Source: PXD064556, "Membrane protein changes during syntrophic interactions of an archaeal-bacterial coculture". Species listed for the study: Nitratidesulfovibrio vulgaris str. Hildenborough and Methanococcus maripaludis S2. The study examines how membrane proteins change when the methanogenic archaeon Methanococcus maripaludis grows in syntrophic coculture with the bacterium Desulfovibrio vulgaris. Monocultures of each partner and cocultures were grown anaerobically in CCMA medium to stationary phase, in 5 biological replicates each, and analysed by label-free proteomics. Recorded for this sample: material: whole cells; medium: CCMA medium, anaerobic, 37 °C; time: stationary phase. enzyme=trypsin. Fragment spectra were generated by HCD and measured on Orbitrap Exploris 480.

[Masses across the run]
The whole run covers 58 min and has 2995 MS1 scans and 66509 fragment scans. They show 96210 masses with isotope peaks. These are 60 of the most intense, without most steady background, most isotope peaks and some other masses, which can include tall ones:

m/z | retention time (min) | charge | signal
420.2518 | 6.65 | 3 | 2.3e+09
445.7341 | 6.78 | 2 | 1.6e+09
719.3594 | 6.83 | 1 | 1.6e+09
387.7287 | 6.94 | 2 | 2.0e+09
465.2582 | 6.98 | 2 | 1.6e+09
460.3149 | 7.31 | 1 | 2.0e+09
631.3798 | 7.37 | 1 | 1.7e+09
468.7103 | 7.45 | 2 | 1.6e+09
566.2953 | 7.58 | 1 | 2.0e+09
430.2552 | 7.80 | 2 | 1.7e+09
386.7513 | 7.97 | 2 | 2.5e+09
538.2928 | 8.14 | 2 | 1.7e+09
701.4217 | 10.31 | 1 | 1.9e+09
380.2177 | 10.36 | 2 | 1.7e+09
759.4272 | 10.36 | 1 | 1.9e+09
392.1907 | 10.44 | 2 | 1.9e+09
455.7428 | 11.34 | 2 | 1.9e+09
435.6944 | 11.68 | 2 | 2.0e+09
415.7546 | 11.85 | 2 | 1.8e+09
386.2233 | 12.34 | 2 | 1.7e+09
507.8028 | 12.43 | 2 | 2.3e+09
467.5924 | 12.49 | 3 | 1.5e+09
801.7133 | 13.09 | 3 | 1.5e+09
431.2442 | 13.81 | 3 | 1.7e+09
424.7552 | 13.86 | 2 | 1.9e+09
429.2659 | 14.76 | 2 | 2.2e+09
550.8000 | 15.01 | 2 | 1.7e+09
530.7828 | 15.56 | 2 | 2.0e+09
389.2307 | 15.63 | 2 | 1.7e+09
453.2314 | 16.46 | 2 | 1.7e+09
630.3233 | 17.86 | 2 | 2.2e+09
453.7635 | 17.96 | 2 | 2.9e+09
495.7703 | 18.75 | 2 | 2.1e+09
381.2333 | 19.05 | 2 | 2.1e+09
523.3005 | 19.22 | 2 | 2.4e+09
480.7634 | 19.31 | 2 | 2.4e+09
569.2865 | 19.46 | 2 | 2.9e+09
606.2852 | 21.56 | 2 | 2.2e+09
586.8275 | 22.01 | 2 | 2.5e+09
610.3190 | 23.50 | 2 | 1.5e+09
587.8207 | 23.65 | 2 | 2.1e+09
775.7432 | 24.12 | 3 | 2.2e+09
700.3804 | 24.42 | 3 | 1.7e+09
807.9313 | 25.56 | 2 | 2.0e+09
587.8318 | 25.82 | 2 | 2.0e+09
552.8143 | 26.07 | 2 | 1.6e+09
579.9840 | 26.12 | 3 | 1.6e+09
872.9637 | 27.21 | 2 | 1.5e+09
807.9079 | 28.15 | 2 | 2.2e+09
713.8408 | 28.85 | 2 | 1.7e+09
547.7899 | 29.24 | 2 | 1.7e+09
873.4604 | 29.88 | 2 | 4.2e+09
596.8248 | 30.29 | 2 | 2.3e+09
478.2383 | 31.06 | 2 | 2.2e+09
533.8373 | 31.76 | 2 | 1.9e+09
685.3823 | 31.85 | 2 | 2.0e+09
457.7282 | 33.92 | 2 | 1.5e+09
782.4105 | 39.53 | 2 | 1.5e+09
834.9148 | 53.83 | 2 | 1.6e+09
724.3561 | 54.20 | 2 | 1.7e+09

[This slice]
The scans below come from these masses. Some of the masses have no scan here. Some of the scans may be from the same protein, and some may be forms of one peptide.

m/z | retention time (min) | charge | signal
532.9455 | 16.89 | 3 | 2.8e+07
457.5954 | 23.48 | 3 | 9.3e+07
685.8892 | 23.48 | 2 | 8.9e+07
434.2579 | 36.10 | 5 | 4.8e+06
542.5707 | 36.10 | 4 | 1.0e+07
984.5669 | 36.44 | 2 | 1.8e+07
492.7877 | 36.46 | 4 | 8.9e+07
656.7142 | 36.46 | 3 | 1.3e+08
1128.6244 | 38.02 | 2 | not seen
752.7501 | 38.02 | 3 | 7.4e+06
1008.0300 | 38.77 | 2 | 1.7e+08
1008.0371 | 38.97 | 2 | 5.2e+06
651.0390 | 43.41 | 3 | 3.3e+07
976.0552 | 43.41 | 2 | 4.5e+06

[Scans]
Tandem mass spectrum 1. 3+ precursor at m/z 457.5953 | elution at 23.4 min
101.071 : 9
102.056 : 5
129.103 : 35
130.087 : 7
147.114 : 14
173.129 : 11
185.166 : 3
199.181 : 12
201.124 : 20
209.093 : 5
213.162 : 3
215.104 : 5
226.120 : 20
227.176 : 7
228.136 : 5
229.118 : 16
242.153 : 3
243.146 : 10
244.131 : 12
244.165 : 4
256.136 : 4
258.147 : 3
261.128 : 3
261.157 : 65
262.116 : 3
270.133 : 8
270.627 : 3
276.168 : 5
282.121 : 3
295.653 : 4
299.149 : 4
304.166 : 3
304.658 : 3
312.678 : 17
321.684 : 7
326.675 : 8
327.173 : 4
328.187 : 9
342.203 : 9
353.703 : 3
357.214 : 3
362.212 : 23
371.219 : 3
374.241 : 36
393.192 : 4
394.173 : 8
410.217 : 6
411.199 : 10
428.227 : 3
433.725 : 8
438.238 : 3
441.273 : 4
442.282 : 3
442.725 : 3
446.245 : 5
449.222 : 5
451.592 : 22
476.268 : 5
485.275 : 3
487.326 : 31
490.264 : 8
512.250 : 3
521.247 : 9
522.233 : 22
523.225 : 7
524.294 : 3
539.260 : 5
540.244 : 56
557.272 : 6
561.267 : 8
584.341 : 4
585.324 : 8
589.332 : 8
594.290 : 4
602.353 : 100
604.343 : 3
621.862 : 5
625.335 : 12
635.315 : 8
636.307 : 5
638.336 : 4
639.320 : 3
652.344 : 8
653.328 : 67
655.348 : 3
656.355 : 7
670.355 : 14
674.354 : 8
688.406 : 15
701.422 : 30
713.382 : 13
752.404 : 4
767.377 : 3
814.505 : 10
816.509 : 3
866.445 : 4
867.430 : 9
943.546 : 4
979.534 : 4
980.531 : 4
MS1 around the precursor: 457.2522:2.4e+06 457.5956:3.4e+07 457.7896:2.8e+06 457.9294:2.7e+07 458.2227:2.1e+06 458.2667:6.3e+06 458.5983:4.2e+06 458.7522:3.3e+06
Peak assignments:
101.07	a1
102.06	immonium E
129.10	y1-H2O
130.09	y1-NH3
147.11	y1
185.17	LV-CO internal
199.18	LI-CO internal
201.12	DL-CO internal
213.16	LV internal
215.10	VD internal
227.18	LI internal
228.14	IN internal
229.12	DL internal
243.15	y2-H2O
244.13	y2-NH3
244.17	y4++
258.15	KE internal
261.16	y2
270.13	b5-H2O++
270.63	b5-NH3++
282.12	b3-H2O
326.68	b6-H2O++
328.19	LVD internal
342.20	ELV internal
357.21	y3-NH3
374.24	y3
410.22	b4-H2O
411.20	b4-NH3
428.23	b4
433.73	b8-H2O++
441.27	LVDL internal
442.73	b8++
451.59	precursor-H2O+++
485.28	NKEL internal
487.33	y4
490.26	b9-H2O++
539.26	b5-H2O
540.24	b5-NH3
557.27	b5
584.34	y5-H2O
585.32	y5-NH3
602.35	y5
621.86	y11++
652.34	b6-H2O
653.33	b6-NH3
670.36	b6
701.42	y6
752.40	b7-NH3
814.51	y7
866.45	b8-H2O
867.43	b8-NH3
943.55	y8
979.53	b9-H2O
980.53	b9-H2O 13C
Shortlist:
- QGNKELVDLINK (99%)

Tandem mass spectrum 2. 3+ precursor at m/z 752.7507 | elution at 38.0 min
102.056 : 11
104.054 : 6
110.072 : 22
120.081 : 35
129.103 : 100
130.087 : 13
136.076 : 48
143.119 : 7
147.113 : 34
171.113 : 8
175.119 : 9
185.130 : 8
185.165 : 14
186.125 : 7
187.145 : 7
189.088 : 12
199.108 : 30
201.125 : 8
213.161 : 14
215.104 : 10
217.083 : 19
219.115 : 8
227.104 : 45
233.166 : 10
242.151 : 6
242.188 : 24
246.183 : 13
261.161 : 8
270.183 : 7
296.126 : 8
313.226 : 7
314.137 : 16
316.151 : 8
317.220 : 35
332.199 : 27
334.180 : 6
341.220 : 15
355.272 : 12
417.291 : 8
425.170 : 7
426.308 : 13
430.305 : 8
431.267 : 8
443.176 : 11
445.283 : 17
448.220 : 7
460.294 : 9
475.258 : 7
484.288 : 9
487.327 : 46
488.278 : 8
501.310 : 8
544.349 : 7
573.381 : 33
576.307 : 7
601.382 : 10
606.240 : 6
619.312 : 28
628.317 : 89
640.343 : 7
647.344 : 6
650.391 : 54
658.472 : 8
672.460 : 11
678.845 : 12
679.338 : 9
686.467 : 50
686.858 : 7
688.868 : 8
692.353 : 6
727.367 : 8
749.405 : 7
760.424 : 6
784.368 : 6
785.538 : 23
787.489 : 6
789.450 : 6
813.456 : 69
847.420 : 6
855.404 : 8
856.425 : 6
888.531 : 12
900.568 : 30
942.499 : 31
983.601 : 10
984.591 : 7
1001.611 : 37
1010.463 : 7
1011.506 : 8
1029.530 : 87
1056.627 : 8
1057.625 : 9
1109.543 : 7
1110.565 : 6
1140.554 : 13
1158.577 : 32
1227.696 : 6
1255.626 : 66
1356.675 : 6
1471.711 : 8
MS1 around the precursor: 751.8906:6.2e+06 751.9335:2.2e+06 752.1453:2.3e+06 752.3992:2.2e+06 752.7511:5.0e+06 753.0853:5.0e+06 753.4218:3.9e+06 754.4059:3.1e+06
Peak assignments:
102.06	immonium E
120.08	immonium F
129.10	y1-H2O
130.09	y1-NH3
136.08	immonium Y
143.12	GI-CO internal
147.11	y1
171.11	GI internal
185.13	IA internal
185.17	IV-CO internal
189.09	DT-CO internal
199.11	TP internal
213.16	IV internal
215.10	VD internal
217.08	DT internal
219.12	AF internal
227.10	PE internal
233.17	FI-CO internal
242.15	GIA internal
242.19	b2
246.18	y2
261.16	FI internal
296.13	DTP-H2O internal
313.23	KIA internal
314.14	DTP internal
316.15	VDT internal
317.22	y3
332.20	IAF internal
334.18	YGI internal
341.22	GIAV internal
355.27	b3
426.31	b4
430.31	y4
431.27	AFIV internal
445.28	IAFI internal
460.29	KIAF internal
475.26	FIVD internal
487.33	y5
501.31	b9++
573.38	b5
606.24	PESEY internal
619.31	y11-H2O++
628.32	y11++
650.39	y6
658.47	a6
678.85	y12++
686.47	b6
785.54	b7
813.46	y7
900.57	b8
942.50	y8
983.60	b9-H2O
984.59	b9-NH3
1001.61	b9
1029.53	y9
1140.55	y10-H2O
1158.58	y10
1227.70	b11
1255.63	y11
1356.68	y12
1471.71	y13
Shortlist:
- LKIAFIVDTPESEYYGIAVK (99%)

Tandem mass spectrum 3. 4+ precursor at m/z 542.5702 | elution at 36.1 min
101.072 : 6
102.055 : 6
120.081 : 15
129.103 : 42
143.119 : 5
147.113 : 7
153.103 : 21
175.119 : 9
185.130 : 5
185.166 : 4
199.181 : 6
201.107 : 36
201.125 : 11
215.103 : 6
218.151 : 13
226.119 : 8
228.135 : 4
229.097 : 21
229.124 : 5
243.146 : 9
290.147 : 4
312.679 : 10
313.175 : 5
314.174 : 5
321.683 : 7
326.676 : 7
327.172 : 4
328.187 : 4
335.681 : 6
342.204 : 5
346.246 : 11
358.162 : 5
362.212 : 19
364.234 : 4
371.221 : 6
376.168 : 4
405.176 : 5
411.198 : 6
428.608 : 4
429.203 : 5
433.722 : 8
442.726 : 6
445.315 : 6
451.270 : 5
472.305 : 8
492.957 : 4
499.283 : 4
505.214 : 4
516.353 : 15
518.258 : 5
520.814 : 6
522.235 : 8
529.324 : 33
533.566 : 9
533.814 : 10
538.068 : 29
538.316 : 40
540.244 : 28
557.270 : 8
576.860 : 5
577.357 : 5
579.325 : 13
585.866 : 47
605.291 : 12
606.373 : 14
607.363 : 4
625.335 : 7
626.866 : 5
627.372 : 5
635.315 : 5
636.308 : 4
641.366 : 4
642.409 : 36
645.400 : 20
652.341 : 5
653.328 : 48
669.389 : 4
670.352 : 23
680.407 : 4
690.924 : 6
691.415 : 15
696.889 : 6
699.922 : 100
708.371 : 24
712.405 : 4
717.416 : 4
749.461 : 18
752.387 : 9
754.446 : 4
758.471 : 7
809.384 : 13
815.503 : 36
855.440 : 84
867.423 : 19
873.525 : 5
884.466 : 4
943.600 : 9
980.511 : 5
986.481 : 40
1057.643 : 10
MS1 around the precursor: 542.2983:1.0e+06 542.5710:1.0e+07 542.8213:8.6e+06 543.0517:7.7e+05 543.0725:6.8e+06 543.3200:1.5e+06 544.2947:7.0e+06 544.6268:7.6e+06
Relative to scan 1, the neutral mass is about 796.49 Da heavier. Shared peaks include scan 1's b5, b6, b8++ and y1. Shifted by that mass, divided by the ion's charge: scan 1's y2 to 1057.64 (y10 here), y4++ to 642.41 (y12++ here).
Peak assignments:
101.07	a1
102.06	immonium E
129.10	y1-H2O
147.11	y1
201.13	y2-NH3
215.10	VD internal
218.15	y2
228.14	IN internal
243.15	NK internal
314.17	IEA internal
326.68	b6-H2O++
328.19	LVD internal
335.68	b6++
342.20	ELV internal
346.25	y3
411.20	b4-NH3
428.61	y12+++
433.72	b8-H2O++
442.73	b8++
445.32	y4
472.31	y9++
516.35	y5
520.81	y10-NH3++
529.32	y10++
538.07	precursor-H2O++++
538.32	precursor-NH3++++
540.24	b5-NH3
557.27	b5
576.86	y11-H2O++
577.36	y11-NH3++
585.87	y11++
642.41	y12++
645.40	y6
652.34	b6-H2O
653.33	b6-NH3
670.35	b6
680.41	y19+++
690.92	y13-H2O++
691.42	y13-NH3++
699.92	y13++
749.46	y14++
815.50	y8
867.42	b8-NH3
943.60	y9
980.51	b9-NH3
1057.64	y10
Shortlist:
- QGNKELVDLINKGIEAVKAK (99%)

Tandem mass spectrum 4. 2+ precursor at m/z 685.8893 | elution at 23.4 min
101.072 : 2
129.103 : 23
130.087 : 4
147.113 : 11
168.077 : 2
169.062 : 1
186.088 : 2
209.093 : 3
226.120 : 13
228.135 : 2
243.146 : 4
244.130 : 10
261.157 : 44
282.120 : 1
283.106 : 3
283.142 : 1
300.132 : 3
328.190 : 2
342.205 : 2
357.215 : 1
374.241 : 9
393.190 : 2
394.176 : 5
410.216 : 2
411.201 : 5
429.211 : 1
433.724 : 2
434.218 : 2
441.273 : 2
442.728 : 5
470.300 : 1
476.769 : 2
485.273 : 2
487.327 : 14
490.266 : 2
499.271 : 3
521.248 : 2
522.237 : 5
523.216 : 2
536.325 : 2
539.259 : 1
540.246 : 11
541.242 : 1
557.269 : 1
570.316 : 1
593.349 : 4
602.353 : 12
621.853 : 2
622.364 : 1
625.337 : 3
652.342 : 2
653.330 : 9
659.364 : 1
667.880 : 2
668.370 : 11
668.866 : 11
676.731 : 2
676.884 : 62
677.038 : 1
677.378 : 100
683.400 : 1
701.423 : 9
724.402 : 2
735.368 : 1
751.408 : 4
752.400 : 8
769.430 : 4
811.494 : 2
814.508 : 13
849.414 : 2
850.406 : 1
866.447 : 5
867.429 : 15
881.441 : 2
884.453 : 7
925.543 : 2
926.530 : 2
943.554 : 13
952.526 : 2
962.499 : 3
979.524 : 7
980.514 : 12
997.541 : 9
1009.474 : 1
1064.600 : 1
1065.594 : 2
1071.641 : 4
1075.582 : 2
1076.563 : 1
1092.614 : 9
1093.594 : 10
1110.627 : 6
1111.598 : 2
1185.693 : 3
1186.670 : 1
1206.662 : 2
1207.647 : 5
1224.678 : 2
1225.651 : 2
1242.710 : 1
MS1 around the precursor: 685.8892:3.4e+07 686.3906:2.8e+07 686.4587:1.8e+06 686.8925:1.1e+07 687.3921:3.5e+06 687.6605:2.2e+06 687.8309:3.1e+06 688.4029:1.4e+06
Same neutral mass as scan 1, at another charge and at about the same time. Recurring here: that scan's y2, y3, y4, y5, y6, y7, y8 and y11++.
Peak assignments:
101.07	a1
129.10	y1-H2O
130.09	y1-NH3
147.11	y1
168.08	b2-H2O
169.06	b2-NH3
186.09	b2
228.14	IN internal
243.15	y2-H2O
244.13	y2-NH3
261.16	y2
282.12	b3-H2O
283.11	b3-NH3
300.13	b3
328.19	LVD internal
342.21	y6-H2O++
357.22	y3-NH3
374.24	y3
410.22	b4-H2O
411.20	b4-NH3
429.21	GNKE internal
433.72	b8-H2O++
434.22	b8-NH3++
441.27	LVDL internal
442.73	b8++
470.30	y4-NH3
485.27	NKEL internal
487.33	y4
490.27	b9-H2O++
499.27	b9++
536.33	y9++
539.26	b5-H2O
540.25	b5-NH3
557.27	b5
593.35	y10++
602.35	y5
621.85	y11++
652.34	b6-H2O
653.33	b6-NH3
676.88	precursor-H2O++
677.38	precursor-NH3++
701.42	y6
751.41	b7-H2O
752.40	b7-NH3
769.43	b7
814.51	y7
866.45	b8-H2O
867.43	b8-NH3
884.45	b8
925.54	y8-H2O
926.53	y8-NH3
943.55	y8
979.52	b9-H2O
980.51	b9-NH3
997.54	b9
1071.64	y9
1092.61	b10-H2O
1093.59	b10-NH3
1110.63	b10
1185.69	y10
1206.66	b11-H2O
1207.65	b11-NH3
1224.68	b11
1242.71	y11
Shortlist:
- QGNKELVDLINK (99%)

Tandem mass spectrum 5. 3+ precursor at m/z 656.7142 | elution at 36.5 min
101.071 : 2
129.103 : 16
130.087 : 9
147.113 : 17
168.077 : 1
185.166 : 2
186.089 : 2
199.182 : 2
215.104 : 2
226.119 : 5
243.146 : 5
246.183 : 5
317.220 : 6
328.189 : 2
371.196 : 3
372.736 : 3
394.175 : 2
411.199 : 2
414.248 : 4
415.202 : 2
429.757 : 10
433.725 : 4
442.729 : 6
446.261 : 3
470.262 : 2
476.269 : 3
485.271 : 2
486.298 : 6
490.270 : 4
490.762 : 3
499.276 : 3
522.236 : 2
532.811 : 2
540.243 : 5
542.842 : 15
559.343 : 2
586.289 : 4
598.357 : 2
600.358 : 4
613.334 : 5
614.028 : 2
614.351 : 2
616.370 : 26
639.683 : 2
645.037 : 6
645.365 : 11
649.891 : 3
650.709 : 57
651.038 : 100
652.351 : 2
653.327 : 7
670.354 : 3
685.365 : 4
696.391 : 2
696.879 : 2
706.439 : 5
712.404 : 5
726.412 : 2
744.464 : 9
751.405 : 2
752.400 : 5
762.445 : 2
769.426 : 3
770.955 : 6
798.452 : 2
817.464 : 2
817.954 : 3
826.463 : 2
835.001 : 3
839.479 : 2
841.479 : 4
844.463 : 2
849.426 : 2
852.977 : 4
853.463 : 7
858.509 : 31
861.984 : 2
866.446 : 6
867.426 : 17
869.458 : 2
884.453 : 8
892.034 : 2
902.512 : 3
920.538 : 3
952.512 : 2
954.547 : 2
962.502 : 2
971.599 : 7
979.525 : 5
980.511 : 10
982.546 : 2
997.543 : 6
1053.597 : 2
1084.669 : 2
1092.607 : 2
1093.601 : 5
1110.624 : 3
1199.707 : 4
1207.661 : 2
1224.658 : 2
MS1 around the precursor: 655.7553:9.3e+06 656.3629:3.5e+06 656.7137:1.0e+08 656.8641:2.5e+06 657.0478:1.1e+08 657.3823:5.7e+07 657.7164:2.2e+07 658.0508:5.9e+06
Relative to scan 3, this peptide measures about 199.13 Da lighter. Recurring here: scan 3's b6, b8++ and y1. Shifted by that mass: that scan's y4 to 246.18 (y2 here), y5 to 317.22 (y3 here), y6 to 446.26 (y4 here), y8 to 616.37 (y6 here), y9 to 744.46 (y7 here).
Peak assignments:
101.07	a1
129.10	y1-H2O
130.09	y1-NH3
147.11	y1
168.08	b2-H2O
186.09	b2
215.10	VD internal
243.15	NK internal
246.18	y2
317.22	y3
371.20	GIEA internal
372.74	y7++
411.20	b4-NH3
429.76	y8++
433.73	b8-H2O++
442.73	b8++
446.26	y4
485.27	NKEL internal
486.30	y9++
490.27	b9-H2O++
490.76	b9-NH3++
499.28	b9++
540.24	b5-NH3
542.84	y10++
559.34	y5
598.36	y6-H2O
600.36	y11++
614.03	y17+++
616.37	y6
649.89	y12++
650.71	precursor-H2O+++
651.04	precursor-NH3+++
652.35	b6-H2O
653.33	b6-NH3
670.35	b6
696.39	b13-H2O++
696.88	b13-NH3++
706.44	y13++
744.46	y7
751.41	b7-H2O
752.40	b7-NH3
762.45	y14-NH3++
769.43	b7
770.96	y14++
817.46	b15-H2O++
817.95	b15-NH3++
826.46	b15++
835.00	y15++
841.48	y8-NH3
852.98	b16-H2O++
853.46	b16-NH3++
858.51	y8
861.98	b16++
866.45	b8-H2O
867.43	b8-NH3
884.45	b8
892.03	y16++
902.51	b17-H2O++
920.54	y17++
971.60	y9
979.53	b9-H2O
980.51	b9-NH3
997.54	b9
1084.67	y10
1092.61	b10-H2O
1093.60	b10-NH3
1110.62	b10
1199.71	y11
1224.66	b11
Shortlist:
- QGNKELVDLINKGIEAVK (99%)
Apparently also in the isolation window: VLDWLVGDPAAR (2+), giving b3 328.19, y4 414.25, y7 685.37, y8 798.45

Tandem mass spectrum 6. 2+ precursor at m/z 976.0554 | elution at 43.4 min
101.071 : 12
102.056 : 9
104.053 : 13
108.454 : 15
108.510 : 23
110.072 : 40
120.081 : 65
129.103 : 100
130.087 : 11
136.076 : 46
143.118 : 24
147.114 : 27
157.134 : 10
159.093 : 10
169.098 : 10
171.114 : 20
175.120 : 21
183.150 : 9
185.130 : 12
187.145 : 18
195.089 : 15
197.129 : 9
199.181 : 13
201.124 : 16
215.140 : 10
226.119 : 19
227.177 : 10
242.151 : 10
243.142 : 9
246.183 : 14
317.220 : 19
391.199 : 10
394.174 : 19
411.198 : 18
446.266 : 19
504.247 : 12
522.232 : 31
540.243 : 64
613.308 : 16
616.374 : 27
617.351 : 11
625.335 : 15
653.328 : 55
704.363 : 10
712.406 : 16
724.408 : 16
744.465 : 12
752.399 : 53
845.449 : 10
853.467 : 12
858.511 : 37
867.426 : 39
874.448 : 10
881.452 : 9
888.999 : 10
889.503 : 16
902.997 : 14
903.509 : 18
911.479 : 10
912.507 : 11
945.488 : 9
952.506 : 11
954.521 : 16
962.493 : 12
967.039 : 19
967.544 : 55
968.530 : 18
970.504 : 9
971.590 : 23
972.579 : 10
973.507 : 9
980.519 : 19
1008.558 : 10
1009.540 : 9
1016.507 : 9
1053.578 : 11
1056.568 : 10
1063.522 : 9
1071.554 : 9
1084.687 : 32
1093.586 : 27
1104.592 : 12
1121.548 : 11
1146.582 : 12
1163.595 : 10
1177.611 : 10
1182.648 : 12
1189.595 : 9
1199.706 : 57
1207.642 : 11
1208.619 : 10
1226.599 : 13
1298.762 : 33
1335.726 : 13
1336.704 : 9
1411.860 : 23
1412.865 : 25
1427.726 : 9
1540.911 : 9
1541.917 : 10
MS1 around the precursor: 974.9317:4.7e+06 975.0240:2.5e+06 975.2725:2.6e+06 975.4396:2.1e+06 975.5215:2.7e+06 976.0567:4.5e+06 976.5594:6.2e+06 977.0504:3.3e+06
Relative to scan 5, the neutral mass is about 17.02 Da lighter. The peaks in common include that scan's y3, y4, y6, y7, y8, y9, y10 and y11. Shifted by that mass: that scan's b6 to 653.33, b7 to 752.40, b8 to 867.43, b9 to 980.52, b10 to 1093.59.
Peak assignments:
101.07	immonium Q
102.06	immonium E
129.10	y1-H2O
130.09	y1-NH3
143.12	GI-CO internal
147.11	y1
171.11	GI internal
199.18	LI-CO internal
227.18	LI internal
246.18	y2
317.22	y3
394.17	b4-NH3
411.20	b4
446.27	y4
522.23	b5-H2O
540.24	b5
616.37	y6
625.34	a6
653.33	b6
724.41	a7
744.47	y7
752.40	b7
853.47	b16++
858.51	y8
867.43	b8
903.00	b17++
962.49	b9-H2O
967.04	precursor-H2O++
967.54	precursor-NH3++
971.59	y9
980.52	b9
1084.69	y10
1093.59	b10
1199.71	y11
1207.64	b11
1298.76	y12
1335.73	b12
1411.86	y13
1412.87	y13 13C
1540.91	y14
1541.92	y14 13C
Shortlist:
- [Gln->pyro-Glu]-QGNKELVDLINKGIEAVK (99%)

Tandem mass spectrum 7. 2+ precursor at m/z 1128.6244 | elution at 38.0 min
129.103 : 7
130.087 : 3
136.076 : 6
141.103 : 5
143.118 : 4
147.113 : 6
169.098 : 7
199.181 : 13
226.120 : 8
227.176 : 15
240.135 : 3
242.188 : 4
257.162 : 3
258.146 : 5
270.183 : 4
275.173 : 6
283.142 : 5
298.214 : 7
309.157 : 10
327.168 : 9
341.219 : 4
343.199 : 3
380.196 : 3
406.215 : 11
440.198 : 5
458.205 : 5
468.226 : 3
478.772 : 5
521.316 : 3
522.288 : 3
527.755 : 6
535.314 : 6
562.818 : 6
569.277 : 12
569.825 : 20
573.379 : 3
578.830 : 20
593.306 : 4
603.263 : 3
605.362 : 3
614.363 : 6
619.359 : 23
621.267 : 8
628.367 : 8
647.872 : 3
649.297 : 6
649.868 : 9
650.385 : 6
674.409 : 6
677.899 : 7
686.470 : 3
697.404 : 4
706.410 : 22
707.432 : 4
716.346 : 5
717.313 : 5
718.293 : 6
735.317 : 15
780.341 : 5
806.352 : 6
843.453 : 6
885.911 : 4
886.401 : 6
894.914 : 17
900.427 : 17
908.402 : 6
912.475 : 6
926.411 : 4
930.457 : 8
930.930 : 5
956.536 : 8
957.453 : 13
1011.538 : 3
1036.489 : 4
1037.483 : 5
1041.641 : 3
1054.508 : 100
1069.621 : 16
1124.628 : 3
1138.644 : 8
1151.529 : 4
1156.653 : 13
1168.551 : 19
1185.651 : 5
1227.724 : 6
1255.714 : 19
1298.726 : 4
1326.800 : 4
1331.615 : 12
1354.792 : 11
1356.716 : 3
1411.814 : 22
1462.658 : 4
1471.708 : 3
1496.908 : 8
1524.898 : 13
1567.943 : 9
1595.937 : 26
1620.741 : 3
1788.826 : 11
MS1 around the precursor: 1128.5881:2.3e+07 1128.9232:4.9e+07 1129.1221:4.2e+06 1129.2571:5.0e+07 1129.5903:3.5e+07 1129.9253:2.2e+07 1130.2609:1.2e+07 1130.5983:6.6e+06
Same neutral mass as scan 2, at another charge and at about the same time. Shared peaks include scan 2's b2, b5, b6, y1, y6 and y13.
Peak assignments:
129.10	y1-H2O
130.09	y1-NH3
136.08	immonium Y
147.11	y1
242.19	b2
573.38	b5
605.36	b11-H2O++
614.36	b11++
650.39	y6
686.47	b6
1011.54	y9-H2O
1227.72	b11
1471.71	y13
Shortlist:
- LKIAFIVDTPESEYYGIAVK (90%)
Apparently also in the isolation window: LLAYGRPNAISVVGIAPAGTMYNPGPSFYMQK (3+), giving b2 227.18, y2 275.17, b3 298.21, y3 406.22, y4 569.28, y5 716.35, y7 900.43, b9 956.54, y8 957.45, y9 1054.51, b10 1069.62, b11 1156.65, y10 1168.55, y11 1331.62, b13 1354.79, b14 1411.81, y12 1462.66, b15 1524.90, b16 1595.94, y16 1788.83

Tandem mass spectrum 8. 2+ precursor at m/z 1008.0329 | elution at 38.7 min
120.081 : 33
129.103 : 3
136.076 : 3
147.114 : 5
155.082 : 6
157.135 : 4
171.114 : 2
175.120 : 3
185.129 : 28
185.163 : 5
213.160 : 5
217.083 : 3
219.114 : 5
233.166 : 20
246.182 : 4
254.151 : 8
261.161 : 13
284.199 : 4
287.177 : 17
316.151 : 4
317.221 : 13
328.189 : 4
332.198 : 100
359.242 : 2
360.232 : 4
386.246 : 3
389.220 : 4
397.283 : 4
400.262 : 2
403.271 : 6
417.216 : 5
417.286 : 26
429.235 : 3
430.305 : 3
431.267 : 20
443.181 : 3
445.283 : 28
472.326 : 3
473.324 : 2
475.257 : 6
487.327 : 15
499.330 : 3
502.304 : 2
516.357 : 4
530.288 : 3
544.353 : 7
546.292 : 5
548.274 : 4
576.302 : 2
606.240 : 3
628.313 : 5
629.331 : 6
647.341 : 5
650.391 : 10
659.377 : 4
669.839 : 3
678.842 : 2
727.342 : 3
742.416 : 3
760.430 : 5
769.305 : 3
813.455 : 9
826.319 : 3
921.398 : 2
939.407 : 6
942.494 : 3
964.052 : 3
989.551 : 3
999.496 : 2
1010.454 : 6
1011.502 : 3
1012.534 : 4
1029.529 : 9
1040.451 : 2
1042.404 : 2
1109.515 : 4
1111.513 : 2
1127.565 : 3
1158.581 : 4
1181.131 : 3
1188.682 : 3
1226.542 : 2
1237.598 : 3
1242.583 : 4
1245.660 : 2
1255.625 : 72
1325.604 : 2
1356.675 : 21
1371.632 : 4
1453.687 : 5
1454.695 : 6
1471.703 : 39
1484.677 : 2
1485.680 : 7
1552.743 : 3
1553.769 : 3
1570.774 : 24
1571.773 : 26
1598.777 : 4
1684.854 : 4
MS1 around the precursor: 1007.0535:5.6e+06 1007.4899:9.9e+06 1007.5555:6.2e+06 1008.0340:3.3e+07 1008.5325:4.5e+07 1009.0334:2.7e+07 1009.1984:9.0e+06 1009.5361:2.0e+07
Against scan 2, the neutral mass is about 241.18 Da lighter. Recurring here: scan 2's y8, y9, y10, y11, y11++, y12, y12++ and y13. Moved by the same mass: scan 2's b4 to 185.13 (b2 here), b5 to 332.20 (b3 here), b6 to 445.28 (b4 here), b7 to 544.35 (b5 here), b8 to 659.38 (b6 here).
Peak assignments:
120.08	immonium F
129.10	y1-H2O
136.08	immonium Y
147.11	y1
157.14	a2
171.11	GI internal
185.13	b2
213.16	IV internal
217.08	DT internal
219.11	AF internal
233.17	FI-CO internal
246.18	y2
261.16	FI internal
284.20	IAV internal
316.15	VDT internal
317.22	y3
328.19	IVD internal
332.20	b3
360.23	FIV internal
417.29	a4
429.24	IVDT internal
430.31	y4
431.27	AFIV internal
443.18	DTPE internal
445.28	b4
475.26	FIVD internal
487.33	y5
516.36	a5
544.35	b5
606.24	PESEY internal
628.31	y11++
650.39	y6
659.38	b6
669.84	y12-H2O++
678.84	y12++
742.42	b7-H2O
760.43	b7
769.31	PESEYY internal
813.46	y7
942.49	y8
1029.53	y9
1158.58	y10
1255.63	y11
1356.68	y12
1453.69	y13-H2O
1454.70	y13-H2O 13C
1471.70	y13
1570.77	y14
1571.77	y14 13C
Shortlist:
- IAFIVDTPESEYYGIAVK (99%)
Apparently also in the isolation window: PGVYLNEDDYNFDIALR (2+), giving b2 155.08, y1 175.12, b3 254.15, y3 359.24, b4 417.22, y4 472.33, y12 1484.68

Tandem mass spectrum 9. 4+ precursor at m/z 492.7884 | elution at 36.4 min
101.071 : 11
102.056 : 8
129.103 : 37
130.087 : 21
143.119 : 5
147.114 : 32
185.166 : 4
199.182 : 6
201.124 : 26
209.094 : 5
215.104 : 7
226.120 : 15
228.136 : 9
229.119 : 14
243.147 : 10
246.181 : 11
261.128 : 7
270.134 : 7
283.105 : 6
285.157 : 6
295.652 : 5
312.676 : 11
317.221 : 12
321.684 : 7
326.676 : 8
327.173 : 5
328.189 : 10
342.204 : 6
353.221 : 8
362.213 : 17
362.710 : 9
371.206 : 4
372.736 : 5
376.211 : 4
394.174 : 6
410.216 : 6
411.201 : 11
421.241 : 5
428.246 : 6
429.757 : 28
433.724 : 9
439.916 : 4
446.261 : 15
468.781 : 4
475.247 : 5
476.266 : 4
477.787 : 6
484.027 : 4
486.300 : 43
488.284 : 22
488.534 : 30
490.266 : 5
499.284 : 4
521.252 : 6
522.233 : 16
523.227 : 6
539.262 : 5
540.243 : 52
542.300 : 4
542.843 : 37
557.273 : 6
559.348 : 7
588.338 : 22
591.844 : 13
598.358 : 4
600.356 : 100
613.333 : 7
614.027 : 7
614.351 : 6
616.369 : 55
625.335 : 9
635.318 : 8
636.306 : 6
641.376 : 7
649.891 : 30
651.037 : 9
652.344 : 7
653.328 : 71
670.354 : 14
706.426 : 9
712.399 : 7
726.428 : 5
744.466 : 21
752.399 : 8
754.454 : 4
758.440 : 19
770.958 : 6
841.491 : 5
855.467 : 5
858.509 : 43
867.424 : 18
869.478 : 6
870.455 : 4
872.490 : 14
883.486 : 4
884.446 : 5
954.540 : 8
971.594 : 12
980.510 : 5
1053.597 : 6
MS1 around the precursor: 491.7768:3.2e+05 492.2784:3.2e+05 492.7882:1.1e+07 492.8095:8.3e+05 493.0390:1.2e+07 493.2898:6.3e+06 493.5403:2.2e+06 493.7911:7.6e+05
Same neutral mass as scan 5, in a different charge state and at about the same time. Recurring here: scan 5's y9, y9++, y10++, y11++, y12++, y13++, y14++ and y17+++.
Peak assignments:
101.07	a1
102.06	immonium E
129.10	y1-H2O
130.09	y1-NH3
147.11	y1
201.12	DL-CO internal
215.10	VD internal
228.14	IN internal
229.12	DL internal
243.15	NK internal
246.18	y2
270.13	b5-H2O++
283.11	b3-NH3
317.22	y3
326.68	b6-H2O++
328.19	LVD internal
342.20	ELV internal
372.74	y7++
376.21	b7-H2O++
410.22	b4-H2O
411.20	b4-NH3
421.24	y8-NH3++
429.76	y8++
433.72	b8-H2O++
446.26	y4
477.79	y9-NH3++
486.30	y9++
488.28	precursor-H2O++++
488.53	precursor-NH3++++
490.27	b9-H2O++
539.26	b5-H2O
540.24	b5-NH3
542.84	y10++
557.27	b5
559.35	y5
591.84	y11-NH3++
598.36	y6-H2O
600.36	y11++
614.03	y17+++
616.37	y6
641.38	y12-NH3++
649.89	y12++
652.34	b6-H2O
653.33	b6-NH3
670.35	b6
706.43	y13++
744.47	y7
752.40	b7-NH3
770.96	y14++
858.51	y8
867.42	b8-NH3
884.45	b8
971.59	y9
980.51	b9-NH3
Shortlist:
- QGNKELVDLINKGIEAVK (99%)

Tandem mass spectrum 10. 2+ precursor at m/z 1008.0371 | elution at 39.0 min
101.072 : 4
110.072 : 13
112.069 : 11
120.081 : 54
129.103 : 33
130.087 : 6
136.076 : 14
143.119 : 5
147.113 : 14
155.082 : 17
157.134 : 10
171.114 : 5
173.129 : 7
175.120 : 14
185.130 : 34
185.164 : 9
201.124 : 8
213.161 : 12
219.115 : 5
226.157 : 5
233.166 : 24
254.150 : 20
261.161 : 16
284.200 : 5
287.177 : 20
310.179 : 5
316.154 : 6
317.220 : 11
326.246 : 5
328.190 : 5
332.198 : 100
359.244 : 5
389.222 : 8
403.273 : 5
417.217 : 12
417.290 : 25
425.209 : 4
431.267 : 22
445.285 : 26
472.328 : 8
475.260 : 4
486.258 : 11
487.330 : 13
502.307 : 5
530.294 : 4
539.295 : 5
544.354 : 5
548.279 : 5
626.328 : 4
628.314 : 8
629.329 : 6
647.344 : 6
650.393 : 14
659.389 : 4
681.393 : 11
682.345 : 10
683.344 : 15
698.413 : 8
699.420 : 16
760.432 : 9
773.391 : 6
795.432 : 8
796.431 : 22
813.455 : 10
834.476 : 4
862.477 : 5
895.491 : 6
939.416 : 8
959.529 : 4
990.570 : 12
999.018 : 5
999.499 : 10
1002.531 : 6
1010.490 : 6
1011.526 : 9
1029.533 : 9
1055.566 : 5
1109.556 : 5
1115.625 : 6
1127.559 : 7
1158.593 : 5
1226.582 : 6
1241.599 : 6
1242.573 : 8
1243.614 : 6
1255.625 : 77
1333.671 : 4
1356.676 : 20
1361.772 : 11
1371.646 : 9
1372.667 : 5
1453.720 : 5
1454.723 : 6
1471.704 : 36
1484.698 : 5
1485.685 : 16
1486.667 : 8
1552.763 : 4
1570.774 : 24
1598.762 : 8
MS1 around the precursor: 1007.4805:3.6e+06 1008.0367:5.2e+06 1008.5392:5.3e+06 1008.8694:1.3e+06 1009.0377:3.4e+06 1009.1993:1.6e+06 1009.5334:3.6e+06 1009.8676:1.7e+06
The same precursor as scan 8 and at about the same time. Shared peaks include that scan's y6, y7, y9, y11, y11++, y12, y13 and y14.
Peak assignments:
120.08	immonium F
129.10	y1-H2O
130.09	y1-NH3
136.08	immonium Y
143.12	GI-CO internal
147.11	y1
157.13	a2
171.11	GI internal
185.13	b2
185.16	IV-CO internal
213.16	IV internal
219.12	AF internal
233.17	FI-CO internal
261.16	FI internal
284.20	IAV internal
316.15	VDT internal
317.22	y3
328.19	IVD internal
332.20	b3
417.29	a4
431.27	AFIV internal
445.29	b4
475.26	FIVD internal
487.33	y5
544.35	b5
628.31	y11++
650.39	y6
659.39	b6
760.43	b7
796.43	y7-NH3
813.46	y7
999.02	precursor-H2O++
1011.53	y9-H2O
1029.53	y9
1255.63	y11
1356.68	y12
1471.70	y13
1552.76	y14-H2O
1570.77	y14
Shortlist:
- IAFIVDTPESEYYGIAVK (90%)
Apparently also in the isolation window: PGVYLNEDDYNFDIALR (2+), giving b2 155.08, y1 175.12, b3 254.15, y3 359.24, b4 417.22, y4 472.33, b7 773.39

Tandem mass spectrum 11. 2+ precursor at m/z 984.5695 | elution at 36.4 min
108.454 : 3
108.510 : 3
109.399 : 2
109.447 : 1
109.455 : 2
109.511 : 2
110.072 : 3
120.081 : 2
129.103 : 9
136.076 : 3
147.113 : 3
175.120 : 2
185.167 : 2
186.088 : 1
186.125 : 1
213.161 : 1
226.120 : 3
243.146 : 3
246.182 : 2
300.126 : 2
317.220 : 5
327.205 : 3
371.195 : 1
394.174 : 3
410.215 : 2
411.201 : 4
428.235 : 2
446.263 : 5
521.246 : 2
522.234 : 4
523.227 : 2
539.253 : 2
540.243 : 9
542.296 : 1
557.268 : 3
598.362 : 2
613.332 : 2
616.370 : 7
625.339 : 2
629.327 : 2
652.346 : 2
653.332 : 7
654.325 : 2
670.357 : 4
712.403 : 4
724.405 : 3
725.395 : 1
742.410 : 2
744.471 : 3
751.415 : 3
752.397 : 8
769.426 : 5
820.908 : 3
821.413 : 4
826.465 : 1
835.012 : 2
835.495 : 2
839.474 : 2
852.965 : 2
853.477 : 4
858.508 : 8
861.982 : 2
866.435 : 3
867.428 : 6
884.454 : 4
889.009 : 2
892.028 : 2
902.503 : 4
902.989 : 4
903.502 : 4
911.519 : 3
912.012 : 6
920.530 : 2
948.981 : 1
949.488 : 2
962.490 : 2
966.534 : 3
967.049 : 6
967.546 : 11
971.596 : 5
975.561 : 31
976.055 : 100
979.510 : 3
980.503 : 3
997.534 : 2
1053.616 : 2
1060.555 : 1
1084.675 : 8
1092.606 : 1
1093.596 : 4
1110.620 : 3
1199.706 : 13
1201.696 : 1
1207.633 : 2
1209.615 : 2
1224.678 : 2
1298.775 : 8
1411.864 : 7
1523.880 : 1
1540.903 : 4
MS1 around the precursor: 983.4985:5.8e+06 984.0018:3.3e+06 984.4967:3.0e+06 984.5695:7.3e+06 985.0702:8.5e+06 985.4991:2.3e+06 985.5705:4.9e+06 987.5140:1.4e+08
Same neutral mass as scan 9, at another charge and at about the same time. Recurring here: scan 9's y1, y2, y3, y4, y6, y7, y8 and y9.
Peak assignments:
129.10	y1-H2O
147.11	y1
185.17	LV-CO internal
186.09	b2
186.13	KG internal
213.16	LV internal
243.15	NK internal
246.18	y2
317.22	y3
371.20	GIEA internal
410.22	b4-H2O
411.20	b4-NH3
428.24	b4
446.26	y4
539.25	b5-H2O
540.24	b5-NH3
557.27	b5
598.36	y6-H2O
616.37	y6
652.35	b6-H2O
653.33	b6-NH3
670.36	b6
744.47	y7
751.42	b7-H2O
752.40	b7-NH3
769.43	b7
826.47	b15++
835.01	y15++
852.97	b16-H2O++
853.48	b16-NH3++
858.51	y8
861.98	b16++
866.44	b8-H2O
867.43	b8-NH3
884.45	b8
892.03	y16++
902.50	b17-H2O++
902.99	b17-NH3++
911.52	b17++
912.01	y17-NH3++
920.53	y17++
971.60	y9
975.56	precursor-H2O++
976.06	precursor-NH3++
979.51	b9-H2O
980.50	b9-NH3
997.53	b9
1084.68	y10
1092.61	b10-H2O
1093.60	b10-NH3
1110.62	b10
1199.71	y11
1207.63	b11-NH3
1224.68	b11
1298.78	y12
1411.86	y13
1523.88	y14-NH3
1540.90	y14
Shortlist:
- QGNKELVDLINKGIEAVK (99%)

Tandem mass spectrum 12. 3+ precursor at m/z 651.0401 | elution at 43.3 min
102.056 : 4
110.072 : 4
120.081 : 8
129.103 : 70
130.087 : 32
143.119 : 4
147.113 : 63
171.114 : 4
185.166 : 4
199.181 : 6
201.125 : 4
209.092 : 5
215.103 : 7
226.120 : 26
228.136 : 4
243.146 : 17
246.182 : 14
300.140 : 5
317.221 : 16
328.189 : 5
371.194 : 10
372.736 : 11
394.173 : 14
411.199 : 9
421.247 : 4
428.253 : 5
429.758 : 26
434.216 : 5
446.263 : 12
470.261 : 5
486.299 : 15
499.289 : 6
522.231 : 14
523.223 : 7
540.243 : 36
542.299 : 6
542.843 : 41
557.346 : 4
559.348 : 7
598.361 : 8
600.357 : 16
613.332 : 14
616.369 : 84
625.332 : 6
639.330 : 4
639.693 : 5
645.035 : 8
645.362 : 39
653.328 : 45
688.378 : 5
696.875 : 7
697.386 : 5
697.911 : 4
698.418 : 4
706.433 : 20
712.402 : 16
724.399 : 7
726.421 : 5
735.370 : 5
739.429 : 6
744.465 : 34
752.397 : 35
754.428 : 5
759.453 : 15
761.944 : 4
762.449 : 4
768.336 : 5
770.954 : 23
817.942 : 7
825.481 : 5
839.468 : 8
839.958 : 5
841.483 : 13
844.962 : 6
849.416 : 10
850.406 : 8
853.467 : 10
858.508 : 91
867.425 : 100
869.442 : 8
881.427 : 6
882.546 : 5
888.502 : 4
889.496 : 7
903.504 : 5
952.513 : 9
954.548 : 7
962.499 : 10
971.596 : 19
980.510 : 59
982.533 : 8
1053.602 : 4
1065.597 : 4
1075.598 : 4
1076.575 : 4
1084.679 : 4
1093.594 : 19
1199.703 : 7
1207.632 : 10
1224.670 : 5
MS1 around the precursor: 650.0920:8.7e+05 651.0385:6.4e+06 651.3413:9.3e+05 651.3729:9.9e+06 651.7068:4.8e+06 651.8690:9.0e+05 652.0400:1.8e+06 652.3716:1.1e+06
Same neutral mass as scan 6, in a different charge state and at about the same time. Recurring here: scan 6's y3, y4, y6, y7, y8, y9, y10 and y11.
Peak assignments:
102.06	immonium E
129.10	y1-H2O
130.09	y1-NH3
143.12	GI-CO internal
147.11	y1
171.11	GI internal
215.10	VD internal
228.14	IN internal
243.15	NK internal
246.18	y2
317.22	y3
328.19	LVD internal
371.19	GIEA internal
372.74	y7++
394.17	b4-NH3
411.20	b4
421.25	y8-NH3++
428.25	y4-H2O
429.76	y8++
434.22	b8++
446.26	y4
486.30	y9++
522.23	b5-H2O
540.24	b5
542.84	y10++
559.35	y5
598.36	y6-H2O
600.36	y11++
616.37	y6
625.33	a6
645.04	precursor-H2O+++
645.36	precursor-NH3+++
653.33	b6
696.88	b13++
706.43	y13++
724.40	a7
735.37	b7-NH3
744.47	y7
752.40	b7
761.94	y14-H2O++
762.45	y14-H2O++ 13C
770.95	y14++
817.94	b15++
841.48	y8-NH3
849.42	b8-H2O
850.41	b8-NH3
853.47	b16++
858.51	y8
867.43	b8
952.51	a9
962.50	b9-H2O
971.60	y9
980.51	b9
1065.60	a10
1076.58	b10-NH3
1084.68	y10
1093.59	b10
1199.70	y11
1207.63	b11
Shortlist:
- [Gln->pyro-Glu]-QGNKELVDLINKGIEAVK (99%)

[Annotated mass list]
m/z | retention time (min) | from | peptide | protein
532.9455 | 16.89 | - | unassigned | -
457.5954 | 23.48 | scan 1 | QGNKELVDLINK | Amino acid ABC transporter, periplasmic amino acid-binding protein (Q72CP5)
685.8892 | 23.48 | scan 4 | QGNKELVDLINK | Amino acid ABC transporter, periplasmic amino acid-binding protein (Q72CP5)
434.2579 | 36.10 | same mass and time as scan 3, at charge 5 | QGNKELVDLINKGIEAVKAK | Amino acid ABC transporter, periplasmic amino acid-binding protein (Q72CP5)
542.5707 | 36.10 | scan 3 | QGNKELVDLINKGIEAVKAK | Amino acid ABC transporter, periplasmic amino acid-binding protein (Q72CP5)
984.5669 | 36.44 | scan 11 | QGNKELVDLINKGIEAVK | Amino acid ABC transporter, periplasmic amino acid-binding protein (Q72CP5)
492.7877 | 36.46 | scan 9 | QGNKELVDLINKGIEAVK | Amino acid ABC transporter, periplasmic amino acid-binding protein (Q72CP5)
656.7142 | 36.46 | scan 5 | QGNKELVDLINKGIEAVK | Amino acid ABC transporter, periplasmic amino acid-binding protein (Q72CP5)
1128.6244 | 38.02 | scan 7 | LKIAFIVDTPESEYYGIAVK | Amino acid ABC transporter, periplasmic amino acid-binding protein (Q72CP5)
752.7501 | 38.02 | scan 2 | LKIAFIVDTPESEYYGIAVK | Amino acid ABC transporter, periplasmic amino acid-binding protein (Q72CP5)
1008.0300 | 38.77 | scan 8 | IAFIVDTPESEYYGIAVK | Amino acid ABC transporter, periplasmic amino acid-binding protein (Q72CP5)
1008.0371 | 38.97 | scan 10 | IAFIVDTPESEYYGIAVK | Amino acid ABC transporter, periplasmic amino acid-binding protein (Q72CP5)
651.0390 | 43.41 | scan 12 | [Gln->pyro-Glu]-QGNKELVDLINKGIEAVK | Amino acid ABC transporter, periplasmic amino acid-binding protein (Q72CP5)
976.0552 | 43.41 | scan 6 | [Gln->pyro-Glu]-QGNKELVDLINKGIEAVK | Amino acid ABC transporter, periplasmic amino acid-binding protein (Q72CP5)

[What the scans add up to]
- Scans 1, 2, 3, 4, 5, 6, 7, 8, 9, 10, 11 and 12: 5 peptides of Amino acid ABC transporter, periplasmic amino acid-binding protein (DVU_1238, Q72CP5, Nitratidesulfovibrio vulgaris). These scans cover residues 194-233 of its 246 residues.